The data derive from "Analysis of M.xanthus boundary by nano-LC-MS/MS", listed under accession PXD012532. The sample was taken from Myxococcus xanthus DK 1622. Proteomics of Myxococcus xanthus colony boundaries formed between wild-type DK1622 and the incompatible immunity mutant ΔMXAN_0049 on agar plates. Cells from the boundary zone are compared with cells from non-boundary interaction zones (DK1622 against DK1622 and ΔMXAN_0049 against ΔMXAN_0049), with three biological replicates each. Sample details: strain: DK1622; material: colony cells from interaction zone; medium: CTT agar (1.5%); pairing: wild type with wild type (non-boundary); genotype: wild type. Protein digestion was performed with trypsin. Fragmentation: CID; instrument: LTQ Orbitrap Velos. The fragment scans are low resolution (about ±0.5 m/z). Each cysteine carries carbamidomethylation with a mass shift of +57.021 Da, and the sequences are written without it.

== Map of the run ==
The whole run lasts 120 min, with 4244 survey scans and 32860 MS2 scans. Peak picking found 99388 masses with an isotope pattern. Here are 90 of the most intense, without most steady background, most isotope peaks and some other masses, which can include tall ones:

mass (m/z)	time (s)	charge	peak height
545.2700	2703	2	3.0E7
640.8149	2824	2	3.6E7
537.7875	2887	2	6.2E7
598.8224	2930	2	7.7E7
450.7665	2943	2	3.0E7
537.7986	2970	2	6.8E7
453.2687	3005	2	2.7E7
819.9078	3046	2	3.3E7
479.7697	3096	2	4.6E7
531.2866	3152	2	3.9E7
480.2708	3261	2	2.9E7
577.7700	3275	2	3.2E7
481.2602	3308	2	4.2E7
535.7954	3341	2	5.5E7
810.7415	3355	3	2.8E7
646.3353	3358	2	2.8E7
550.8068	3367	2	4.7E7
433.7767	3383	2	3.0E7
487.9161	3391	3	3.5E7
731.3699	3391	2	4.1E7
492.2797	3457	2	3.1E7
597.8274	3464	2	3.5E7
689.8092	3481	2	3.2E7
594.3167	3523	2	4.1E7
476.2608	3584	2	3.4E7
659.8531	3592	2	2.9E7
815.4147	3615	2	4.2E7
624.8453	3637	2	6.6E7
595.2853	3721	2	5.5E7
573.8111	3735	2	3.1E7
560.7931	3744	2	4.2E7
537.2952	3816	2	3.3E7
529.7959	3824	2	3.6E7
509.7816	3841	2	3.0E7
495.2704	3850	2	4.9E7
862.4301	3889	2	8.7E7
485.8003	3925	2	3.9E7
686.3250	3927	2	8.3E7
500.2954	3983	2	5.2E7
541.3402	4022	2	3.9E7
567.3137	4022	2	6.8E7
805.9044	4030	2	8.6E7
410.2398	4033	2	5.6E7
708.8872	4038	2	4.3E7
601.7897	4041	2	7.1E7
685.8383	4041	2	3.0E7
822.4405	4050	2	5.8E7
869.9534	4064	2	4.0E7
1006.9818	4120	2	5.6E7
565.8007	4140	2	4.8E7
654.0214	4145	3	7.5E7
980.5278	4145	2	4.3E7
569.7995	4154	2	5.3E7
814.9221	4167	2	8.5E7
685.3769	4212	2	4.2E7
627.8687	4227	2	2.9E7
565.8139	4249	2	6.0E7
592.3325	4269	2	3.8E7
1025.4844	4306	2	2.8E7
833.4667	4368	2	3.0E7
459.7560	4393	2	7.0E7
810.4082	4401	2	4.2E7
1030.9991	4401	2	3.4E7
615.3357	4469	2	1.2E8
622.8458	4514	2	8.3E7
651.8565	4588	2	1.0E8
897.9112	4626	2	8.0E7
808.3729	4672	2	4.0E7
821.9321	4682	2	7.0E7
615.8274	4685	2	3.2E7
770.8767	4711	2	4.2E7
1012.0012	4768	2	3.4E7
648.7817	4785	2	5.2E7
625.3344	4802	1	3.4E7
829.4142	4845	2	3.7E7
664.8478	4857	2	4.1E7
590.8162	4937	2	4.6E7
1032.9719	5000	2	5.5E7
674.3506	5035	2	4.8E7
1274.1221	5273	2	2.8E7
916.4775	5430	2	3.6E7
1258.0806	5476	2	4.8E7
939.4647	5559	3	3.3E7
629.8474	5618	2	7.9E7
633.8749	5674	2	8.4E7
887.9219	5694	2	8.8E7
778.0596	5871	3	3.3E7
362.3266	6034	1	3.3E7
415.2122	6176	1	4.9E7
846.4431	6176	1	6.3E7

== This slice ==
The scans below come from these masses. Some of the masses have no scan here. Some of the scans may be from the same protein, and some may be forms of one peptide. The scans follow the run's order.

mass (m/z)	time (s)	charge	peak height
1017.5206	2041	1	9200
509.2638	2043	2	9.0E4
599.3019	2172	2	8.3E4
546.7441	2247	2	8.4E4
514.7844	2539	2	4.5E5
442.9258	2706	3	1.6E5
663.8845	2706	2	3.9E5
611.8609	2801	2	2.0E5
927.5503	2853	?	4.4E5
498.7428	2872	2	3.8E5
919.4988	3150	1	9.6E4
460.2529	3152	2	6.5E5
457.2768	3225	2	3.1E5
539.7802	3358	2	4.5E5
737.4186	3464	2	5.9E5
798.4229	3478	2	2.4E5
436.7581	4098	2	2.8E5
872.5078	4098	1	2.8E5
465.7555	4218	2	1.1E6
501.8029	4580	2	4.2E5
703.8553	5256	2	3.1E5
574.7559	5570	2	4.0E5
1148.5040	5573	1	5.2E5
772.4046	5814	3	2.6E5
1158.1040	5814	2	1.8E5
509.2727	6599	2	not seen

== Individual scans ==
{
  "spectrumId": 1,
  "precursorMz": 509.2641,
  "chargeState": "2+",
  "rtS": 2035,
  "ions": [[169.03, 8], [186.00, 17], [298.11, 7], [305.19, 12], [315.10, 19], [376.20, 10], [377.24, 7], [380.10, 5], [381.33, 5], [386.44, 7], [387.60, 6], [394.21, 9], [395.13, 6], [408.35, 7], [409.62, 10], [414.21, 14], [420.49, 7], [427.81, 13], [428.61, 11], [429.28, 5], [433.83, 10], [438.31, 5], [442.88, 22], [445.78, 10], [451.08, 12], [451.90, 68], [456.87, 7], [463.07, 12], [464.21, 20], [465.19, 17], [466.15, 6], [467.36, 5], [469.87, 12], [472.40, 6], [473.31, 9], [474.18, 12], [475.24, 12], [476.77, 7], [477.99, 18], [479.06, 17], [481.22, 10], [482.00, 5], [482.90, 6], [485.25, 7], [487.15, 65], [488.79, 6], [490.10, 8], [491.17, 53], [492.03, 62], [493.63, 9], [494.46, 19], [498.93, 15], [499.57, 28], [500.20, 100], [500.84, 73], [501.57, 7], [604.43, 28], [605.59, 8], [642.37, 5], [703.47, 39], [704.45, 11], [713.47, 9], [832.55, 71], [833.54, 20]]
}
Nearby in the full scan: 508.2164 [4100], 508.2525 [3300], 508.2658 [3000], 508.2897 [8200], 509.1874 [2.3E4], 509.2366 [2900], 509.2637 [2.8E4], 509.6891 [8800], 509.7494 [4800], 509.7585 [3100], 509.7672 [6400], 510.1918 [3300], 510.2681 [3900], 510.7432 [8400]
Call: GQEVEVAGTK
Confidence: 99%
Fragment ions: 305.19 [y3 +GTK], 376.20 [y4 +A], 475.24 [y5 +V], 604.43 [y6 +E], 703.47 [y7 +V], 832.55 [y8 +E], 186.00 [b2 +GQ], 315.10 [b3 +E], 414.21 [b4 +V], 642.37 [b6 +EV], 713.47 [b7 +A], 169.03 [b2-NH3], 298.11 [b3-NH3], 500.20 [precursor-H2O²⁺], 605.59 [y6 iso1], 704.45 [y7 iso1], 833.54 [y8 iso1]

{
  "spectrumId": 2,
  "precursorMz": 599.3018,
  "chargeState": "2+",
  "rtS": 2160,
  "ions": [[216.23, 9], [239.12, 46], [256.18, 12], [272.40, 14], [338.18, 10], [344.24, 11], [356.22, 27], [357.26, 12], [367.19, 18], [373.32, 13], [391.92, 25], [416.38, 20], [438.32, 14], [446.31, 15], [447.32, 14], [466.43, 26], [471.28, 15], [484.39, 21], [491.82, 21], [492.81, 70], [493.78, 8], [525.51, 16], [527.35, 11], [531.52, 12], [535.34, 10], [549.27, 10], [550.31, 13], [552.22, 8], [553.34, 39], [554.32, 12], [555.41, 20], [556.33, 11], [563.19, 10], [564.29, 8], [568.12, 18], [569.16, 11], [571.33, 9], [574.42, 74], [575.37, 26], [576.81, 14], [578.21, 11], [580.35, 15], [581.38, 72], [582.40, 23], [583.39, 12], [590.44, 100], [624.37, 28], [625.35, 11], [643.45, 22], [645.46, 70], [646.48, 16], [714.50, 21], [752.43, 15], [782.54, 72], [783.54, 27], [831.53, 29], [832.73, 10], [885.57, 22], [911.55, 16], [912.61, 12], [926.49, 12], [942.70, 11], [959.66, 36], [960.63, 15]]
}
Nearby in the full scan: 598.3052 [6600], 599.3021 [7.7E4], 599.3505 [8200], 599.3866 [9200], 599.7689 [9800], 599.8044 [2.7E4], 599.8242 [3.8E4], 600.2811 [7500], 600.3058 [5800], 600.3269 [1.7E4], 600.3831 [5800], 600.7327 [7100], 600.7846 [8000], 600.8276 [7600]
Call: SGAAEHAGALASR
Confidence: 99%
Fragment ions: 446.31 [y4], 574.42 [y6 +GA], 645.46 [y7 +A], 782.54 [y8 +H], 391.92 [y8²⁺], 911.55 [y9 +E], 491.82 [y10²⁺ +A], 527.35 [y11²⁺ +A], 216.23 [b3 +SGA], 416.38 [b5 +AE], 553.34 [b6 +H], 624.37 [b7 +A], 752.43 [b9 +GA], 535.34 [b6-H2O], 590.44 [precursor-H2O²⁺], 554.32 [b6 iso1], 575.37 [y6 iso1], 625.35 [b7 iso1], 646.48 [y7 iso1], 783.54 [y8 iso1], 912.61 [y9 iso1]

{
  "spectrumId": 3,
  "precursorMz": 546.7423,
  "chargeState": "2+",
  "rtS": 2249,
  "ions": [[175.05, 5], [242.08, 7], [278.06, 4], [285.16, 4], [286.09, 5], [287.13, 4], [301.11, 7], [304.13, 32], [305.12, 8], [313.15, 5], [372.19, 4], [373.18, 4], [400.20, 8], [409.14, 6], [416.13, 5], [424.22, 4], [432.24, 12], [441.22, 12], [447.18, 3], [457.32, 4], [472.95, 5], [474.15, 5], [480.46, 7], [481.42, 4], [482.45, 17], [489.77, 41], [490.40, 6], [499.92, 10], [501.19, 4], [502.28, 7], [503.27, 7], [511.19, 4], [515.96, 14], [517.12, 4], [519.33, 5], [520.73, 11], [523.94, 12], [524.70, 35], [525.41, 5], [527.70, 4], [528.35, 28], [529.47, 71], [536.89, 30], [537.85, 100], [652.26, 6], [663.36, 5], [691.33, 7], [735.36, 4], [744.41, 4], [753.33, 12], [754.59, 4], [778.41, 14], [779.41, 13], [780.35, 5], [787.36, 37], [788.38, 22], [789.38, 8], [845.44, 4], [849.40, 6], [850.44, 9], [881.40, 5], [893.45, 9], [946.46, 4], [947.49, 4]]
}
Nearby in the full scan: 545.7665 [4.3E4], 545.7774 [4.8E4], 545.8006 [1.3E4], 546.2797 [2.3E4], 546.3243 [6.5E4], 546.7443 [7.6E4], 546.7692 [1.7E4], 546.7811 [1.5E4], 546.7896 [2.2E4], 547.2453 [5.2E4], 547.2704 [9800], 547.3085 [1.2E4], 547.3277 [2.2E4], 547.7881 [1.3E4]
Call: NPQTNEMMK
Confidence: 99%
Fragment ions: 278.06 [y2 +MK], 409.14 [y3 +M], 652.26 [y5 +NE], 753.33 [y6 +T], 881.40 [y7 +Q], 489.77 [y8²⁺ +P], 441.22 [b4], 946.46 [b8], 735.36 [y6-H2O], 432.24 [y7-H2O²⁺], 424.22 [b4-NH3], 537.85 [precursor-H2O²⁺]

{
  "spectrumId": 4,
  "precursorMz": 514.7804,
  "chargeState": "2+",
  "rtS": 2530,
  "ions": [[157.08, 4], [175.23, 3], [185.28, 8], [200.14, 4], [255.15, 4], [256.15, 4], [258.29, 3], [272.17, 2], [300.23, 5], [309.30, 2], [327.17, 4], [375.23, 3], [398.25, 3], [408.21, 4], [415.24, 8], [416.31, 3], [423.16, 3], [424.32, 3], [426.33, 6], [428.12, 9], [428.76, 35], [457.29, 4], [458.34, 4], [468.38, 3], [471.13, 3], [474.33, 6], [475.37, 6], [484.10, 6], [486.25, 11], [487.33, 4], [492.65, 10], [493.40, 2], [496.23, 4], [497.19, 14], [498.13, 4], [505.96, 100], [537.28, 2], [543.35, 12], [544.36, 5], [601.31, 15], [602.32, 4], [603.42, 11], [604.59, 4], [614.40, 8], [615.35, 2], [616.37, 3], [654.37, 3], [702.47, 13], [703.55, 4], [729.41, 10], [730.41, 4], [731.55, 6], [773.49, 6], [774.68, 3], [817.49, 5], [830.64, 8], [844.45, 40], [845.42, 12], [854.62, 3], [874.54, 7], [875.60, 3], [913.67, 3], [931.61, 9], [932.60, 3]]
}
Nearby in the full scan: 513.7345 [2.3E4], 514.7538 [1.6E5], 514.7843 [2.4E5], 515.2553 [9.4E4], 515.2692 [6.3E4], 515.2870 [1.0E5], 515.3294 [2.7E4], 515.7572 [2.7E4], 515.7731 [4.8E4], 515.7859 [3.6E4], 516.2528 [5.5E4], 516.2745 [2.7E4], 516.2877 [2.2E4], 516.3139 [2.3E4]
Call: PGTAVEVVEK
Confidence: 99%
Fragment ions: 375.23 [y3 +VEK], 474.33 [y4 +V], 603.42 [y5 +E], 702.47 [y6 +V], 773.49 [y7 +A], 874.54 [y8 +T], 931.61 [y9 +G], 327.17 [b4], 426.33 [b5 +V], 654.37 [b7 +EV], 258.29 [y2-H2O], 428.76 [y8-H2O²⁺], 309.30 [b4-H2O], 408.21 [b5-H2O], 537.28 [b6-H2O], 398.25 [a5], 505.96 [precursor-H2O²⁺], 604.59 [y5 iso1], 703.55 [y6 iso1], 774.68 [y7 iso1], 875.60 [y8 iso1], 932.60 [y9 iso1]

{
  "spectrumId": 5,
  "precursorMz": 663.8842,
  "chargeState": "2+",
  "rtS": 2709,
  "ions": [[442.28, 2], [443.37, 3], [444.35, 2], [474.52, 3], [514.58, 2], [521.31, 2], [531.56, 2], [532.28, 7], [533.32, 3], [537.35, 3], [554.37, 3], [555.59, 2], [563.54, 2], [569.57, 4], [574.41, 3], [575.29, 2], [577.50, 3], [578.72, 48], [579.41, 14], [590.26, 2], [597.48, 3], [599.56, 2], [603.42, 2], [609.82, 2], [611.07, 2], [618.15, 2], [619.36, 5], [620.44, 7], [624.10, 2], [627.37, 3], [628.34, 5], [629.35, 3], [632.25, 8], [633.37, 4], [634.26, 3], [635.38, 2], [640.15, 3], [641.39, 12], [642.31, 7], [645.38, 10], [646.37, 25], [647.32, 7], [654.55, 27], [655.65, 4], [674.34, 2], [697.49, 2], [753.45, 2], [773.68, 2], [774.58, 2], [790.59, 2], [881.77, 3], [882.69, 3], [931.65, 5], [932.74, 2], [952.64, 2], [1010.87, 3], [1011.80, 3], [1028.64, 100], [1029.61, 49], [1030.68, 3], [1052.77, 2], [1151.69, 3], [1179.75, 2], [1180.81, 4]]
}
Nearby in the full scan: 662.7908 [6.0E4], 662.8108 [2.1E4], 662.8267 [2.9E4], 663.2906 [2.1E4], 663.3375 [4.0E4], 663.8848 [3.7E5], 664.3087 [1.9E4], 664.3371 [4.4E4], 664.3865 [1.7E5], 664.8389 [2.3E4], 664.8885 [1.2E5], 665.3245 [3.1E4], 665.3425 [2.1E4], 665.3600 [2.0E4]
Against scan 4, this peptide measures about 298.21 Da heavier. Shared peaks include scan 4's y4, y5, y7 and y9. Moved by the same mass: that scan's b7 to 952.64 (b10 here).
Call: AVKPGTAVEVVEK
Confidence: 98%
Fragment ions: 474.52 [y4], 603.42 [y5 +E], 773.68 [y7 +AV], 931.65 [y9 +GT], 1028.64 [y10 +P], 578.72 [y11²⁺ +K], 554.37 [b6], 952.64 [b10], 1180.81 [b12 +VE], 537.35 [b6-NH3], 654.55 [precursor-H2O²⁺], 932.74 [y9 iso1], 1029.61 [y10 iso1]

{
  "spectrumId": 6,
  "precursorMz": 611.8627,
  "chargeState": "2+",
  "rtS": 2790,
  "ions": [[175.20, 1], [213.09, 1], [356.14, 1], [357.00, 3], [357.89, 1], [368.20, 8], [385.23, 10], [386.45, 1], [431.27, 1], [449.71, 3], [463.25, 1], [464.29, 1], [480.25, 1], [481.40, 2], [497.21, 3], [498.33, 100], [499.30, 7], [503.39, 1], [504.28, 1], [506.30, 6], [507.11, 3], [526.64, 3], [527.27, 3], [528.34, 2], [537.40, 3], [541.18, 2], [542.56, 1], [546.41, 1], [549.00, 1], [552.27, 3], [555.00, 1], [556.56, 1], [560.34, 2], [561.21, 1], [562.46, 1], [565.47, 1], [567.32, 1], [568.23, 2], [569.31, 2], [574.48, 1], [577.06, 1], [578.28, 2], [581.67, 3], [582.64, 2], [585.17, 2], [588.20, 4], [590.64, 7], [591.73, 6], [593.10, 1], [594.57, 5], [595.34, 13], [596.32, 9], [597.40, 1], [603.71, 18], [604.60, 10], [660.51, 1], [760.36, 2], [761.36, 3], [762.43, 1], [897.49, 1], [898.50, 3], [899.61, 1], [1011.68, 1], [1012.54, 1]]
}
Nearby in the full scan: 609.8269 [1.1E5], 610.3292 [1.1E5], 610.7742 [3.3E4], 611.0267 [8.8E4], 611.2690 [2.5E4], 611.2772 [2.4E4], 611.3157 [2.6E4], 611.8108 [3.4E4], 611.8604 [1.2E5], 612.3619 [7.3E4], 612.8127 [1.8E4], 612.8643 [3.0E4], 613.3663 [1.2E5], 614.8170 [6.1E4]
Call: VIIHTVEGQVK
Confidence: 90%
Fragment ions: 603.71 [precursor-NH3²⁺]

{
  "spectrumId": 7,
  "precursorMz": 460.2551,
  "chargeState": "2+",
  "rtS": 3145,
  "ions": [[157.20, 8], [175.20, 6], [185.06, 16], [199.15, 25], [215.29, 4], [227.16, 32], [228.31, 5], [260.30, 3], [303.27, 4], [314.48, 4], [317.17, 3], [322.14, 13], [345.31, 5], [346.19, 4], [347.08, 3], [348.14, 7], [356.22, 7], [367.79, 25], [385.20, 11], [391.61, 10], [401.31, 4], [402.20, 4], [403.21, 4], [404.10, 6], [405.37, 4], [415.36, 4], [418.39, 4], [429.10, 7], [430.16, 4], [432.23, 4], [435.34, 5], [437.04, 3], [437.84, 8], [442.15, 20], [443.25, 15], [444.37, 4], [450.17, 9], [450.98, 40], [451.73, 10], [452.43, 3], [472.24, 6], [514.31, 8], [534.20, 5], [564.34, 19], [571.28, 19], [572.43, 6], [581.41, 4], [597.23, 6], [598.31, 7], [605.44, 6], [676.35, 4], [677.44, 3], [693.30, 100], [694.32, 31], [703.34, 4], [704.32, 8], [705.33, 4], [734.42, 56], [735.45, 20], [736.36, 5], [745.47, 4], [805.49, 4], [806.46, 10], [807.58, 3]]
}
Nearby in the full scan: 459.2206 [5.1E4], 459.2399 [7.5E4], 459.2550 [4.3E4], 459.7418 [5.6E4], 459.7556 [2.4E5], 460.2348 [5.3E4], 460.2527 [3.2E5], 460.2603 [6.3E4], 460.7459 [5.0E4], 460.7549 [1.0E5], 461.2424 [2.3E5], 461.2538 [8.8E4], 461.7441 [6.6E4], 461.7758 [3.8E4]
Call: LLENQFR
Confidence: 99%
Fragment ions: 175.20 [y1 +R], 322.14 [y2 +F], 450.17 [y3 +Q], 564.34 [y4 +N], 693.30 [y5 +E], 806.46 [y6 +L], 227.16 [b2 +LL], 356.22 [b3 +E], 598.31 [b5 +NQ], 745.47 [b6 +F], 432.23 [y3-H2O], 676.35 [y5-NH3], 199.15 [a2], 450.98 [precursor-H2O²⁺], 694.32 [y5 iso1], 807.58 [y6 iso1]

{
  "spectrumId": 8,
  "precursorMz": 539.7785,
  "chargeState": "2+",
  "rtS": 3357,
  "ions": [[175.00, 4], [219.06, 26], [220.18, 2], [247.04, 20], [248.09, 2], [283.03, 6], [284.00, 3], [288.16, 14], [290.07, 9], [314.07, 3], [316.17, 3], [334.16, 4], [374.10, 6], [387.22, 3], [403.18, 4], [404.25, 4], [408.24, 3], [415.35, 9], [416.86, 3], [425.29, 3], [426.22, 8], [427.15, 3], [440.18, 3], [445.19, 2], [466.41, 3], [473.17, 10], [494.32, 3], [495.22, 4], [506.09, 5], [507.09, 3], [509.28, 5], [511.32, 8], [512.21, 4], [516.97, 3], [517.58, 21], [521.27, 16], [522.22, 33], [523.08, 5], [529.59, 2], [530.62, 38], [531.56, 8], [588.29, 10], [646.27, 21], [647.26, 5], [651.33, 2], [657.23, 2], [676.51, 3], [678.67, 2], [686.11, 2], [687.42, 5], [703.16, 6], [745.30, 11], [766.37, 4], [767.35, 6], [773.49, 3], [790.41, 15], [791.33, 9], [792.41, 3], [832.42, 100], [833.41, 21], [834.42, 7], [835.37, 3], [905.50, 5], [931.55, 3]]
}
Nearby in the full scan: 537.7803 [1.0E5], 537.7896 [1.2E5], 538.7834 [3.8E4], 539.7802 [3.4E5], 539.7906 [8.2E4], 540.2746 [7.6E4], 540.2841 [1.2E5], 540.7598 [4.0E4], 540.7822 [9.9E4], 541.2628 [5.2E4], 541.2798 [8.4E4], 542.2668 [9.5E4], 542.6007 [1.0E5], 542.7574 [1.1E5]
Call: FVSVNEDLR
Confidence: 99%
Fragment ions: 175.00 [y1 +R], 288.16 [y2 +L], 403.18 [y3 +D], 646.27 [y5 +NE], 745.30 [y6 +V], 832.42 [y7 +S], 247.04 [b2 +FV], 334.16 [b3 +S], 791.33 [b7], 316.17 [b3-H2O], 219.06 [a2], 530.62 [precursor-H2O²⁺], 647.26 [y5 iso1], 792.41 [b7 iso1], 833.41 [y7 iso1]

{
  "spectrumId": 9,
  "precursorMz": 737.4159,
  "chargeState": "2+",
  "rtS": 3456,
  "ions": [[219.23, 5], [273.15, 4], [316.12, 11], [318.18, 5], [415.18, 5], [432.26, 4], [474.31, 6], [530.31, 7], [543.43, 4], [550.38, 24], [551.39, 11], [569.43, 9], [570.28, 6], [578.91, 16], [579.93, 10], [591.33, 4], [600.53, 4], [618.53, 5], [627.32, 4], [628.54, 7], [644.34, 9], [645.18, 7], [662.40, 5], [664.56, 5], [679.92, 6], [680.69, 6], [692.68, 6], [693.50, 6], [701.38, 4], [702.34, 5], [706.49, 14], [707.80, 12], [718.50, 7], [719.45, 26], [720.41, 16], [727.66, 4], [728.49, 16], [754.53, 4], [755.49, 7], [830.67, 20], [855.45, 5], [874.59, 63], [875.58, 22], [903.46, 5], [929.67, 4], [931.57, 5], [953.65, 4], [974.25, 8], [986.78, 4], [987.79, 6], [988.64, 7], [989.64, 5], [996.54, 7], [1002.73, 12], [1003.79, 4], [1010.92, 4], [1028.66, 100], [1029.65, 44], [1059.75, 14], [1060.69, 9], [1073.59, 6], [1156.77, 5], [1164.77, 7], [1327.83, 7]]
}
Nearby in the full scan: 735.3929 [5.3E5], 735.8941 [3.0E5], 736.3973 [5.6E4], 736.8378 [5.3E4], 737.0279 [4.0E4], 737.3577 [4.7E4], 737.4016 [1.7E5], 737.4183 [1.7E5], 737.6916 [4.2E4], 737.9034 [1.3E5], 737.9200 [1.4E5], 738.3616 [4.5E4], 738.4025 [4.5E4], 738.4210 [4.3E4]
Relative to scan 5, this peptide measures about 147.06 Da heavier. Shared peaks include scan 5's y4, y9, y10 and y11²⁺. Shifted by that mass: scan 5's b6 to 701.38 (b7 here), b12 to 1327.83 (b13 here).
Call: FAVKPGTAVEVVEK
Confidence: 99%
Fragment ions: 474.31 [y4], 702.34 [y6 +VE], 874.59 [y8 +TA], 931.57 [y9 +G], 1028.66 [y10 +P], 1156.77 [y11 +K], 578.91 [y11²⁺], 628.54 [y12²⁺ +V], 219.23 [b2 +FA], 318.18 [b3 +V], 543.43 [b5 +KP], 600.53 [b6 +G], 701.38 [b7 +T], 550.38 [b11²⁺], 1327.83 [b13 +VE], 754.53 [b8-H2O], 728.49 [precursor-H2O²⁺], 875.58 [y8 iso1], 1029.65 [y10 iso1]

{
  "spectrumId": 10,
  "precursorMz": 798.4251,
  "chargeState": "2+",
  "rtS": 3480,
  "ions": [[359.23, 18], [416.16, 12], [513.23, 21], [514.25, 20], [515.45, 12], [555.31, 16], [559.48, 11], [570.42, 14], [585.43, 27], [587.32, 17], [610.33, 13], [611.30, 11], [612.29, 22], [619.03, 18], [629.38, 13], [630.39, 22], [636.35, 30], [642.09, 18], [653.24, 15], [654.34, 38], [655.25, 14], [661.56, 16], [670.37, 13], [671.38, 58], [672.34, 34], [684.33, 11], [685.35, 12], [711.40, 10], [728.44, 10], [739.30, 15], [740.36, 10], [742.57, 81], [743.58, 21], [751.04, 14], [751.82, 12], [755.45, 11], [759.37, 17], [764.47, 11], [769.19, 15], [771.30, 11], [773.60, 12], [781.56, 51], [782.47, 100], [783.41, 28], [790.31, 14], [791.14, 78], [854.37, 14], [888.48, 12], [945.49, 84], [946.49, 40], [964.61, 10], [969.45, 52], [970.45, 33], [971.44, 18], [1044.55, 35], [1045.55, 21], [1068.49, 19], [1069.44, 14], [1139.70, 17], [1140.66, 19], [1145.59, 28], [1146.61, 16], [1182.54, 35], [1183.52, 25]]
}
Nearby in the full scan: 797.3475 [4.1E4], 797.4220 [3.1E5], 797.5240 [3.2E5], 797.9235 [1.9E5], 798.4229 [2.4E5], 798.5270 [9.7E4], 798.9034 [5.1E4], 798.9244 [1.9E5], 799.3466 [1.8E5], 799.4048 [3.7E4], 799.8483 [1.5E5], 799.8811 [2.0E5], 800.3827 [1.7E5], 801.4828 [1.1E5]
Call: unidentified

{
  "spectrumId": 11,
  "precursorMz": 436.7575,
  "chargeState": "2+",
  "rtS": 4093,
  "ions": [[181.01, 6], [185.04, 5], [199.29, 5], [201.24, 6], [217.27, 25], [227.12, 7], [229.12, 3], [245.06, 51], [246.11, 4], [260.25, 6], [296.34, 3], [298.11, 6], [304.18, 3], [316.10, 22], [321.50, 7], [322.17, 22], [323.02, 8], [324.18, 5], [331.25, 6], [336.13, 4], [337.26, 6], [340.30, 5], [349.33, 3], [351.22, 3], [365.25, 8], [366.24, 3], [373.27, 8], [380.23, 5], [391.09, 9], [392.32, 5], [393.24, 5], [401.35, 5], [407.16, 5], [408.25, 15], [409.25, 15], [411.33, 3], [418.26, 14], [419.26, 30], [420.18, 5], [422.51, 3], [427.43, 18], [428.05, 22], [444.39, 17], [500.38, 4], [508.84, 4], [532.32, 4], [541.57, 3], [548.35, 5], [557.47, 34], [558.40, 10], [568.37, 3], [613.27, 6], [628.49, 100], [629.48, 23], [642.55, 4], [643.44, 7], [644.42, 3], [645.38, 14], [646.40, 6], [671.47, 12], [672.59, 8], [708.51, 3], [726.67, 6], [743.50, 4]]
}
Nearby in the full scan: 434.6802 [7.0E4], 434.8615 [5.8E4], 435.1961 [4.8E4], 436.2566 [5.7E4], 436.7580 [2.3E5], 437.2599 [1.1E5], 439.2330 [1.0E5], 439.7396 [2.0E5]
Call: DEALALLK
Confidence: 99%
Fragment ions: 260.25 [y2 +LK], 373.27 [y3 +L], 444.39 [y4 +A], 557.47 [y5 +L], 628.49 [y6 +A], 245.06 [b2 +DE], 316.10 [b3 +A], 500.38 [b5 +LA], 613.27 [b6 +L], 227.12 [b2-H2O], 298.11 [b3-H2O], 708.51 [b7-H2O], 428.05 [precursor-H2O²⁺], 558.40 [y5 iso1], 629.48 [y6 iso1]

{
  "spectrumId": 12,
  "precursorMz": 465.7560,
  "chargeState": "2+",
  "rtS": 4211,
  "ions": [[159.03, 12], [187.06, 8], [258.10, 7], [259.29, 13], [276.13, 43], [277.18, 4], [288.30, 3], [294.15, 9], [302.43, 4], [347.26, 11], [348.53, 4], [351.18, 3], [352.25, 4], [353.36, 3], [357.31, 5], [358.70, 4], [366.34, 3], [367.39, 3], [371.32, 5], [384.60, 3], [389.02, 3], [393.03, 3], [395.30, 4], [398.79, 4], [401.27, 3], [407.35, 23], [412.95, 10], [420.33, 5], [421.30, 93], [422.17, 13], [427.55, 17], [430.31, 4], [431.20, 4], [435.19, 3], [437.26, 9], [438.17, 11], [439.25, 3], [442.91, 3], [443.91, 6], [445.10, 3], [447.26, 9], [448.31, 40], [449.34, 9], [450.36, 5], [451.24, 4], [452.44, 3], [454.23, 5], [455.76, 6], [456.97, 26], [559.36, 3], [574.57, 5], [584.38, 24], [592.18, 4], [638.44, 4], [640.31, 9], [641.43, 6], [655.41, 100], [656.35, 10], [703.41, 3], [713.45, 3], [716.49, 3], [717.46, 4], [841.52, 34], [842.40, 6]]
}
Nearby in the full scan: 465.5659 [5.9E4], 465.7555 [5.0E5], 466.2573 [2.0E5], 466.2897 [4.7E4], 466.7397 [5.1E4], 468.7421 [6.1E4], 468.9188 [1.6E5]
Call: no peptide assigned

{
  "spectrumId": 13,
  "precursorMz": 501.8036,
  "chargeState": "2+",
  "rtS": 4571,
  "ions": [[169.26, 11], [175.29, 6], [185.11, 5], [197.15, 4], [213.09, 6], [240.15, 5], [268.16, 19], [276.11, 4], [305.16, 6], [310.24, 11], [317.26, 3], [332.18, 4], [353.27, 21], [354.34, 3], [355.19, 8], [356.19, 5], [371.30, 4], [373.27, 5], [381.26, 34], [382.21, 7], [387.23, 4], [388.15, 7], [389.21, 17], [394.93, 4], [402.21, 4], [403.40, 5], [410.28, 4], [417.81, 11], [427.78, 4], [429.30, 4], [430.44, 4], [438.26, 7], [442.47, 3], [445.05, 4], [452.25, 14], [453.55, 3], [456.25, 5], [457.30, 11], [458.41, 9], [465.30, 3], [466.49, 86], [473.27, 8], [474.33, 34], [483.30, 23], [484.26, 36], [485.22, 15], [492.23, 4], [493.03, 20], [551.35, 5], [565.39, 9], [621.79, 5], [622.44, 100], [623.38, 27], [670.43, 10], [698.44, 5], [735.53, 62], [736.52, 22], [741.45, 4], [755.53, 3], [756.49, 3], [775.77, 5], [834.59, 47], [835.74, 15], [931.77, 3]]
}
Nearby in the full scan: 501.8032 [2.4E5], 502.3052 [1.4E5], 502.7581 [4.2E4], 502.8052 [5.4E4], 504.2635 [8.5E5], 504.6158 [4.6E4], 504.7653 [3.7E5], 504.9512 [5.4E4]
Call: APVLGIFGTK
Confidence: 99%
Fragment ions: 305.16 [y3 +GTK], 452.25 [y4 +F], 565.39 [y5 +I], 622.44 [y6 +G], 735.53 [y7 +L], 834.59 [y8 +V], 417.81 [y8²⁺], 466.49 [y9²⁺ +P], 169.26 [b2 +AP], 268.16 [b3 +V], 381.26 [b4 +L], 438.26 [b5 +G], 551.35 [b6 +I], 698.44 [b7 +F], 755.53 [b8 +G], 457.30 [y9-H2O²⁺], 240.15 [a3], 353.27 [a4], 493.03 [precursor-H2O²⁺], 382.21 [b4 iso1], 623.38 [y6 iso1], 736.52 [y7 iso1], 835.74 [y8 iso1]

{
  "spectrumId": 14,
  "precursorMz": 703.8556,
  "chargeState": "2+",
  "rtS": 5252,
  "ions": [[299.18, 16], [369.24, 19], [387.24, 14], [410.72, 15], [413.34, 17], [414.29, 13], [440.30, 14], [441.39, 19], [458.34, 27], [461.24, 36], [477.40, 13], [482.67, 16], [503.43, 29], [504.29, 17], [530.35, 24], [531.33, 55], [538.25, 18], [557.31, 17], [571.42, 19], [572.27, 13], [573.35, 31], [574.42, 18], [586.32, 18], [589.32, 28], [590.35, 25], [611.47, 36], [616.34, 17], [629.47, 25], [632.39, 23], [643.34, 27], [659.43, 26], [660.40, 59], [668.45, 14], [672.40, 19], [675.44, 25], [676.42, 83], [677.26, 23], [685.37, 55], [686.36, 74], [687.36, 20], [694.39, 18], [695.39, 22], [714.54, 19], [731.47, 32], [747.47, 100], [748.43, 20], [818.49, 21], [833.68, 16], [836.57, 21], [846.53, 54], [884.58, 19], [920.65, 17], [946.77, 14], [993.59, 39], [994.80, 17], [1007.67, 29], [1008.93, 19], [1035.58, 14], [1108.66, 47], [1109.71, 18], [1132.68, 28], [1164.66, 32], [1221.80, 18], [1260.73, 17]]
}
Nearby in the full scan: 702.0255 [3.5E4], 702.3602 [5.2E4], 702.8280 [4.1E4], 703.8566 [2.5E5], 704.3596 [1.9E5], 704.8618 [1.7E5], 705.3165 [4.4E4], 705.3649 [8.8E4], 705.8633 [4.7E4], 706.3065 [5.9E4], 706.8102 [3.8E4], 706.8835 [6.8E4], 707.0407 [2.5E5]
Call: NALDFVASQWGAK
Confidence: 99%
Fragment ions: 461.24 [y4], 589.32 [y5 +Q], 676.42 [y6 +S], 747.47 [y7 +A], 846.53 [y8 +V], 993.59 [y9 +F], 1108.66 [y10 +D], 1221.80 [y11 +L], 611.47 [y11²⁺], 299.18 [b3 +NAL], 414.29 [b4 +D], 660.40 [b6 +FV], 731.47 [b7 +A], 818.49 [b8 +S], 1132.68 [b10 +QW], 1260.73 [b12 +GA], 571.42 [y5-H2O], 659.43 [y6-NH3], 643.34 [b6-NH3], 632.39 [a6], 677.26 [y6 iso1], 748.43 [y7 iso1], 1109.71 [y10 iso1]

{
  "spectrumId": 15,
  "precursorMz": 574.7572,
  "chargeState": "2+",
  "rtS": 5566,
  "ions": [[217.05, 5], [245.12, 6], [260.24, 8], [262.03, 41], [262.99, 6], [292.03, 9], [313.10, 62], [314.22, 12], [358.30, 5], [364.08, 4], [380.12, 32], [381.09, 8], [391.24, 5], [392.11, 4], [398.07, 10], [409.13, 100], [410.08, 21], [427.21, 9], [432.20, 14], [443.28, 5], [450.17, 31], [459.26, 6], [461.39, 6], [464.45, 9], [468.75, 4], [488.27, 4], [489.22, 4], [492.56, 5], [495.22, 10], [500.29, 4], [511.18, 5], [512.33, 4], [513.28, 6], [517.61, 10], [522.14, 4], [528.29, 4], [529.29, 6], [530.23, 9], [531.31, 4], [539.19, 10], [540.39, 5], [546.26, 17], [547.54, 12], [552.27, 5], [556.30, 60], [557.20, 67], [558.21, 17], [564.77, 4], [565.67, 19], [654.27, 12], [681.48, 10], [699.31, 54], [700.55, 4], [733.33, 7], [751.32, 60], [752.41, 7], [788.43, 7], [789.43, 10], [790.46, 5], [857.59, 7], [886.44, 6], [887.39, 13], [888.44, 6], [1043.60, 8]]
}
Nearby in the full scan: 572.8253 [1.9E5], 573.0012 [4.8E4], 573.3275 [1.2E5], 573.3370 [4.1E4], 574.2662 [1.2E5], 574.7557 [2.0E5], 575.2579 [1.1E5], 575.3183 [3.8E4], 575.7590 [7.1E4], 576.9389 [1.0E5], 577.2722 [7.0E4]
Call: FSYPGFGTWS
Confidence: 99%
Fragment ions: 292.03 [y2 +WS], 450.17 [y4 +GT], 654.27 [y6 +GF], 751.32 [y7 +P], 398.07 [b3 +FSY], 495.22 [b4 +P], 552.27 [b5 +G], 699.31 [b6 +F], 432.20 [y4-H2O], 733.33 [y7-H2O], 217.05 [b2-H2O], 380.12 [b3-H2O], 565.67 [precursor-H2O²⁺], 752.41 [y7 iso1]

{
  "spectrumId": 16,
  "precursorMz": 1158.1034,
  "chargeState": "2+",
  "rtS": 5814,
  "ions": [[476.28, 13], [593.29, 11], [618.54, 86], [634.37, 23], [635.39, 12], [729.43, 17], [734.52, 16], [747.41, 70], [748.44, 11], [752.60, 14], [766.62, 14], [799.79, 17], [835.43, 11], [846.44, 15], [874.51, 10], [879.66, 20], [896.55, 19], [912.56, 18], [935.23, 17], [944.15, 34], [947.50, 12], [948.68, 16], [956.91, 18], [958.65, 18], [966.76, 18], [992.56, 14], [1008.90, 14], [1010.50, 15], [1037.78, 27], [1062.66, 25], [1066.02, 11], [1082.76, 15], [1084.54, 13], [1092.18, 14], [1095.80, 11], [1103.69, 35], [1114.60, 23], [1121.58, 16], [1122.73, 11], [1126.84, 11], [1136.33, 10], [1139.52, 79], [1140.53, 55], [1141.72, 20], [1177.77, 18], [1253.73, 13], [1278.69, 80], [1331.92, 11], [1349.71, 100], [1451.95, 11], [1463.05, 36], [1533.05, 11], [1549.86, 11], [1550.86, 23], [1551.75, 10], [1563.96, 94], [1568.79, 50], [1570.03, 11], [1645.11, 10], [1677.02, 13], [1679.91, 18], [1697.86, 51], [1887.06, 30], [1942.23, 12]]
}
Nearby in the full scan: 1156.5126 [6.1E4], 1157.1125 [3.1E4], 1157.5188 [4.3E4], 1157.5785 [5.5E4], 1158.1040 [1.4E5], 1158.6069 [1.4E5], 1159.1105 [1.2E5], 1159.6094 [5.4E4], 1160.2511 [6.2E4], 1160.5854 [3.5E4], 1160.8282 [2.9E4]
Call: EAVEPLITLATDDTVEPFLNK
Confidence: 99%
Fragment ions: 618.54 [y5], 747.41 [y6 +E], 846.44 [y7 +V], 947.50 [y8 +T], 1062.66 [y9 +D], 1177.77 [y10 +D], 1278.69 [y11 +T], 1349.71 [y12 +A], 1463.05 [y13 +L], 1563.96 [y14 +T], 1677.02 [y15 +I], 1887.06 [y17 +PL], 944.15 [y17²⁺], 1008.90 [y18²⁺ +E], 752.60 [b7], 966.76 [b9 +TL], 1037.78 [b10 +A], 1253.73 [b12 +TD], 1568.79 [b15 +DTV], 1697.86 [b16 +E], 1942.23 [b18 +PF], 729.43 [y6-H2O], 734.52 [b7-H2O], 835.43 [b8-H2O], 948.68 [b9-H2O], 1451.95 [b14-H2O], 1550.86 [b15-H2O], 1679.91 [b16-H2O], 748.44 [y6 iso1], 1551.75 [b15-H2O iso1]

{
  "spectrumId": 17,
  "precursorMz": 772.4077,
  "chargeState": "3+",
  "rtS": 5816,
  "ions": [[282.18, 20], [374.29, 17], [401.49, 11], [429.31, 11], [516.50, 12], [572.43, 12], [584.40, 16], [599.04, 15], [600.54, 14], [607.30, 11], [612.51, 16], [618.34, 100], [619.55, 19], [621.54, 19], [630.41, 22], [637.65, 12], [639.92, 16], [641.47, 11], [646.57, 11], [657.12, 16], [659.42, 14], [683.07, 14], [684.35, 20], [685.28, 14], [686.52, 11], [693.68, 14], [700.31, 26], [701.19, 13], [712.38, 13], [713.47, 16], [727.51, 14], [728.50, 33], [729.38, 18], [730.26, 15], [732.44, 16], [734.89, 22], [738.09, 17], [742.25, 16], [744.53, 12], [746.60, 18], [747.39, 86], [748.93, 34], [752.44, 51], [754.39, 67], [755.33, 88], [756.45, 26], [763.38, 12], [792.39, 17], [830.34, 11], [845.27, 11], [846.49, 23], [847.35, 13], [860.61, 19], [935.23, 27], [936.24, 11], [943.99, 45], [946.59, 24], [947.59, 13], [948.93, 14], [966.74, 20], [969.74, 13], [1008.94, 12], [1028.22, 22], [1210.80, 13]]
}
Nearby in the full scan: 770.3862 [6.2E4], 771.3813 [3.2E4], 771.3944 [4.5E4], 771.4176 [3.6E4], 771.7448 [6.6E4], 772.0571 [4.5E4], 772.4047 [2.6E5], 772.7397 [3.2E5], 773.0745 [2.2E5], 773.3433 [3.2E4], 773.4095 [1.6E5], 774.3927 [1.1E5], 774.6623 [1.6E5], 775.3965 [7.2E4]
The same neutral mass as scan 16, in a different charge state and at about the same time. Recurring here: scan 16's b7, y5, y6, y7 and y17²⁺.
Call: EAVEPLITLATDDTVEPFLNK
Confidence: 99%
Fragment ions: 374.29 [y3 +LNK], 618.34 [y5 +PF], 747.39 [y6 +E], 846.49 [y7 +V], 639.92 [y11²⁺], 943.99 [y17²⁺], 429.31 [b4], 752.44 [b7 +PLI], 1028.22 [b19²⁺], 282.18 [b3-H2O], 847.35 [y7 iso1]

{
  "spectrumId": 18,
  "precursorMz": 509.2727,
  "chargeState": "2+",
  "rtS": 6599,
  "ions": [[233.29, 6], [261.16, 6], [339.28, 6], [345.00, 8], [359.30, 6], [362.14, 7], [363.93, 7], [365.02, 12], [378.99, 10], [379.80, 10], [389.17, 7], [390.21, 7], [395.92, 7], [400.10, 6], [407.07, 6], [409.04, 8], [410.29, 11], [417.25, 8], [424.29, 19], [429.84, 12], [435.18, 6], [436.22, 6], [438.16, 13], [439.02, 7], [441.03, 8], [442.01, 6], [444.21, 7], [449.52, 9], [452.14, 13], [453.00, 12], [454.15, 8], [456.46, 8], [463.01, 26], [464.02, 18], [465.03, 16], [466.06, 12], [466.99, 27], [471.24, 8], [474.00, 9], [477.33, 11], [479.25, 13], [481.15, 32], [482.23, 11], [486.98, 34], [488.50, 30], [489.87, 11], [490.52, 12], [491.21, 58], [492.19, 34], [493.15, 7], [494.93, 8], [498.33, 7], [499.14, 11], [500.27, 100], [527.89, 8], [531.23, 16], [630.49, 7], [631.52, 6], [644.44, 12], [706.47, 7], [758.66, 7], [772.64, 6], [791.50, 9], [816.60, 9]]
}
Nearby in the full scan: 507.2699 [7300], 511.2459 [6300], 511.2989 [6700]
Call: unidentified

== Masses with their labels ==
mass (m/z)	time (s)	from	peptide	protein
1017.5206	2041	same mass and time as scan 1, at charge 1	GQEVEVAGTK	Dienelactone hydrolase family protein (Q1CWK1)
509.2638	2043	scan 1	GQEVEVAGTK	Dienelactone hydrolase family protein (Q1CWK1)
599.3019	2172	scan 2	SGAAEHAGALASR	PBS lyase HEAT-like repeat protein (Q1DCG9)
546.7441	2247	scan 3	NPQTNEMMK	hup
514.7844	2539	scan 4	PGTAVEVVEK	rpsD1
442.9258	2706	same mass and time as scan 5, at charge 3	AVKPGTAVEVVEK	rpsD1
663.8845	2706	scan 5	AVKPGTAVEVVEK	rpsD1
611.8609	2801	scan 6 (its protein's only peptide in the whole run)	VIIHTVEGQVK	Uncharacterized protein (Q1D010) (rests on one peptide)
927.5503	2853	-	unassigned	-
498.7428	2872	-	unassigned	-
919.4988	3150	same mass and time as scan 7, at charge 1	LLENQFR	rpsD1
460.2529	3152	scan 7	LLENQFR	rpsD1
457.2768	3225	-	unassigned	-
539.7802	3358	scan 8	FVSVNEDLR	PBS lyase HEAT-like repeat protein (Q1DCG9)
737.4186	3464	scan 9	FAVKPGTAVEVVEK	rpsD1
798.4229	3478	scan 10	unassigned	-
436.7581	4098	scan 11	DEALALLK	Dienelactone hydrolase family protein (Q1CWK1)
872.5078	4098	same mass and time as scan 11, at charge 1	DEALALLK	Dienelactone hydrolase family protein (Q1CWK1)
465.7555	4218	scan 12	unassigned	-
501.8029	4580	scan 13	APVLGIFGTK	Dienelactone hydrolase family protein (Q1CWK1)
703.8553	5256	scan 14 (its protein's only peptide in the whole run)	NALDFVASQWGAK	cefD (rests on one peptide)
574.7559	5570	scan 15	FSYPGFGTWS	hup
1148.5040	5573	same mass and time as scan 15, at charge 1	FSYPGFGTWS	hup
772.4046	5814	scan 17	EAVEPLITLATDDTVEPFLNK	PBS lyase HEAT-like repeat protein (Q1DCG9)
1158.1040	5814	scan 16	EAVEPLITLATDDTVEPFLNK	PBS lyase HEAT-like repeat protein (Q1DCG9)
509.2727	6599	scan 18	unassigned	-

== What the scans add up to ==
- Scans 1, 11 and 13: 3 peptides of Dienelactone hydrolase family protein (MXAN_7109, Q1CWK1). These scans cover residues 56-65, 123-130 and 203-212 of its 276 residues.
- Scans 2, 8, 16 and 17: 3 peptides of PBS lyase HEAT-like repeat protein (MXAN_1397, Q1DCG9). These scans cover residues 158-178, 451-463 and 514-522 of its 531 residues.
- Scans 3 and 15: 2 peptides of DNA-binding protein HU (hup, Q1DCD2). These scans cover residues 42-51 and 62-70 of its 89 residues.
- Scans 4, 5, 7 and 9: 4 peptides of Small ribosomal subunit protein uS4A (rpsD1, Q1D749). These scans cover residues 69-75 and 137-150 of its 208 residues.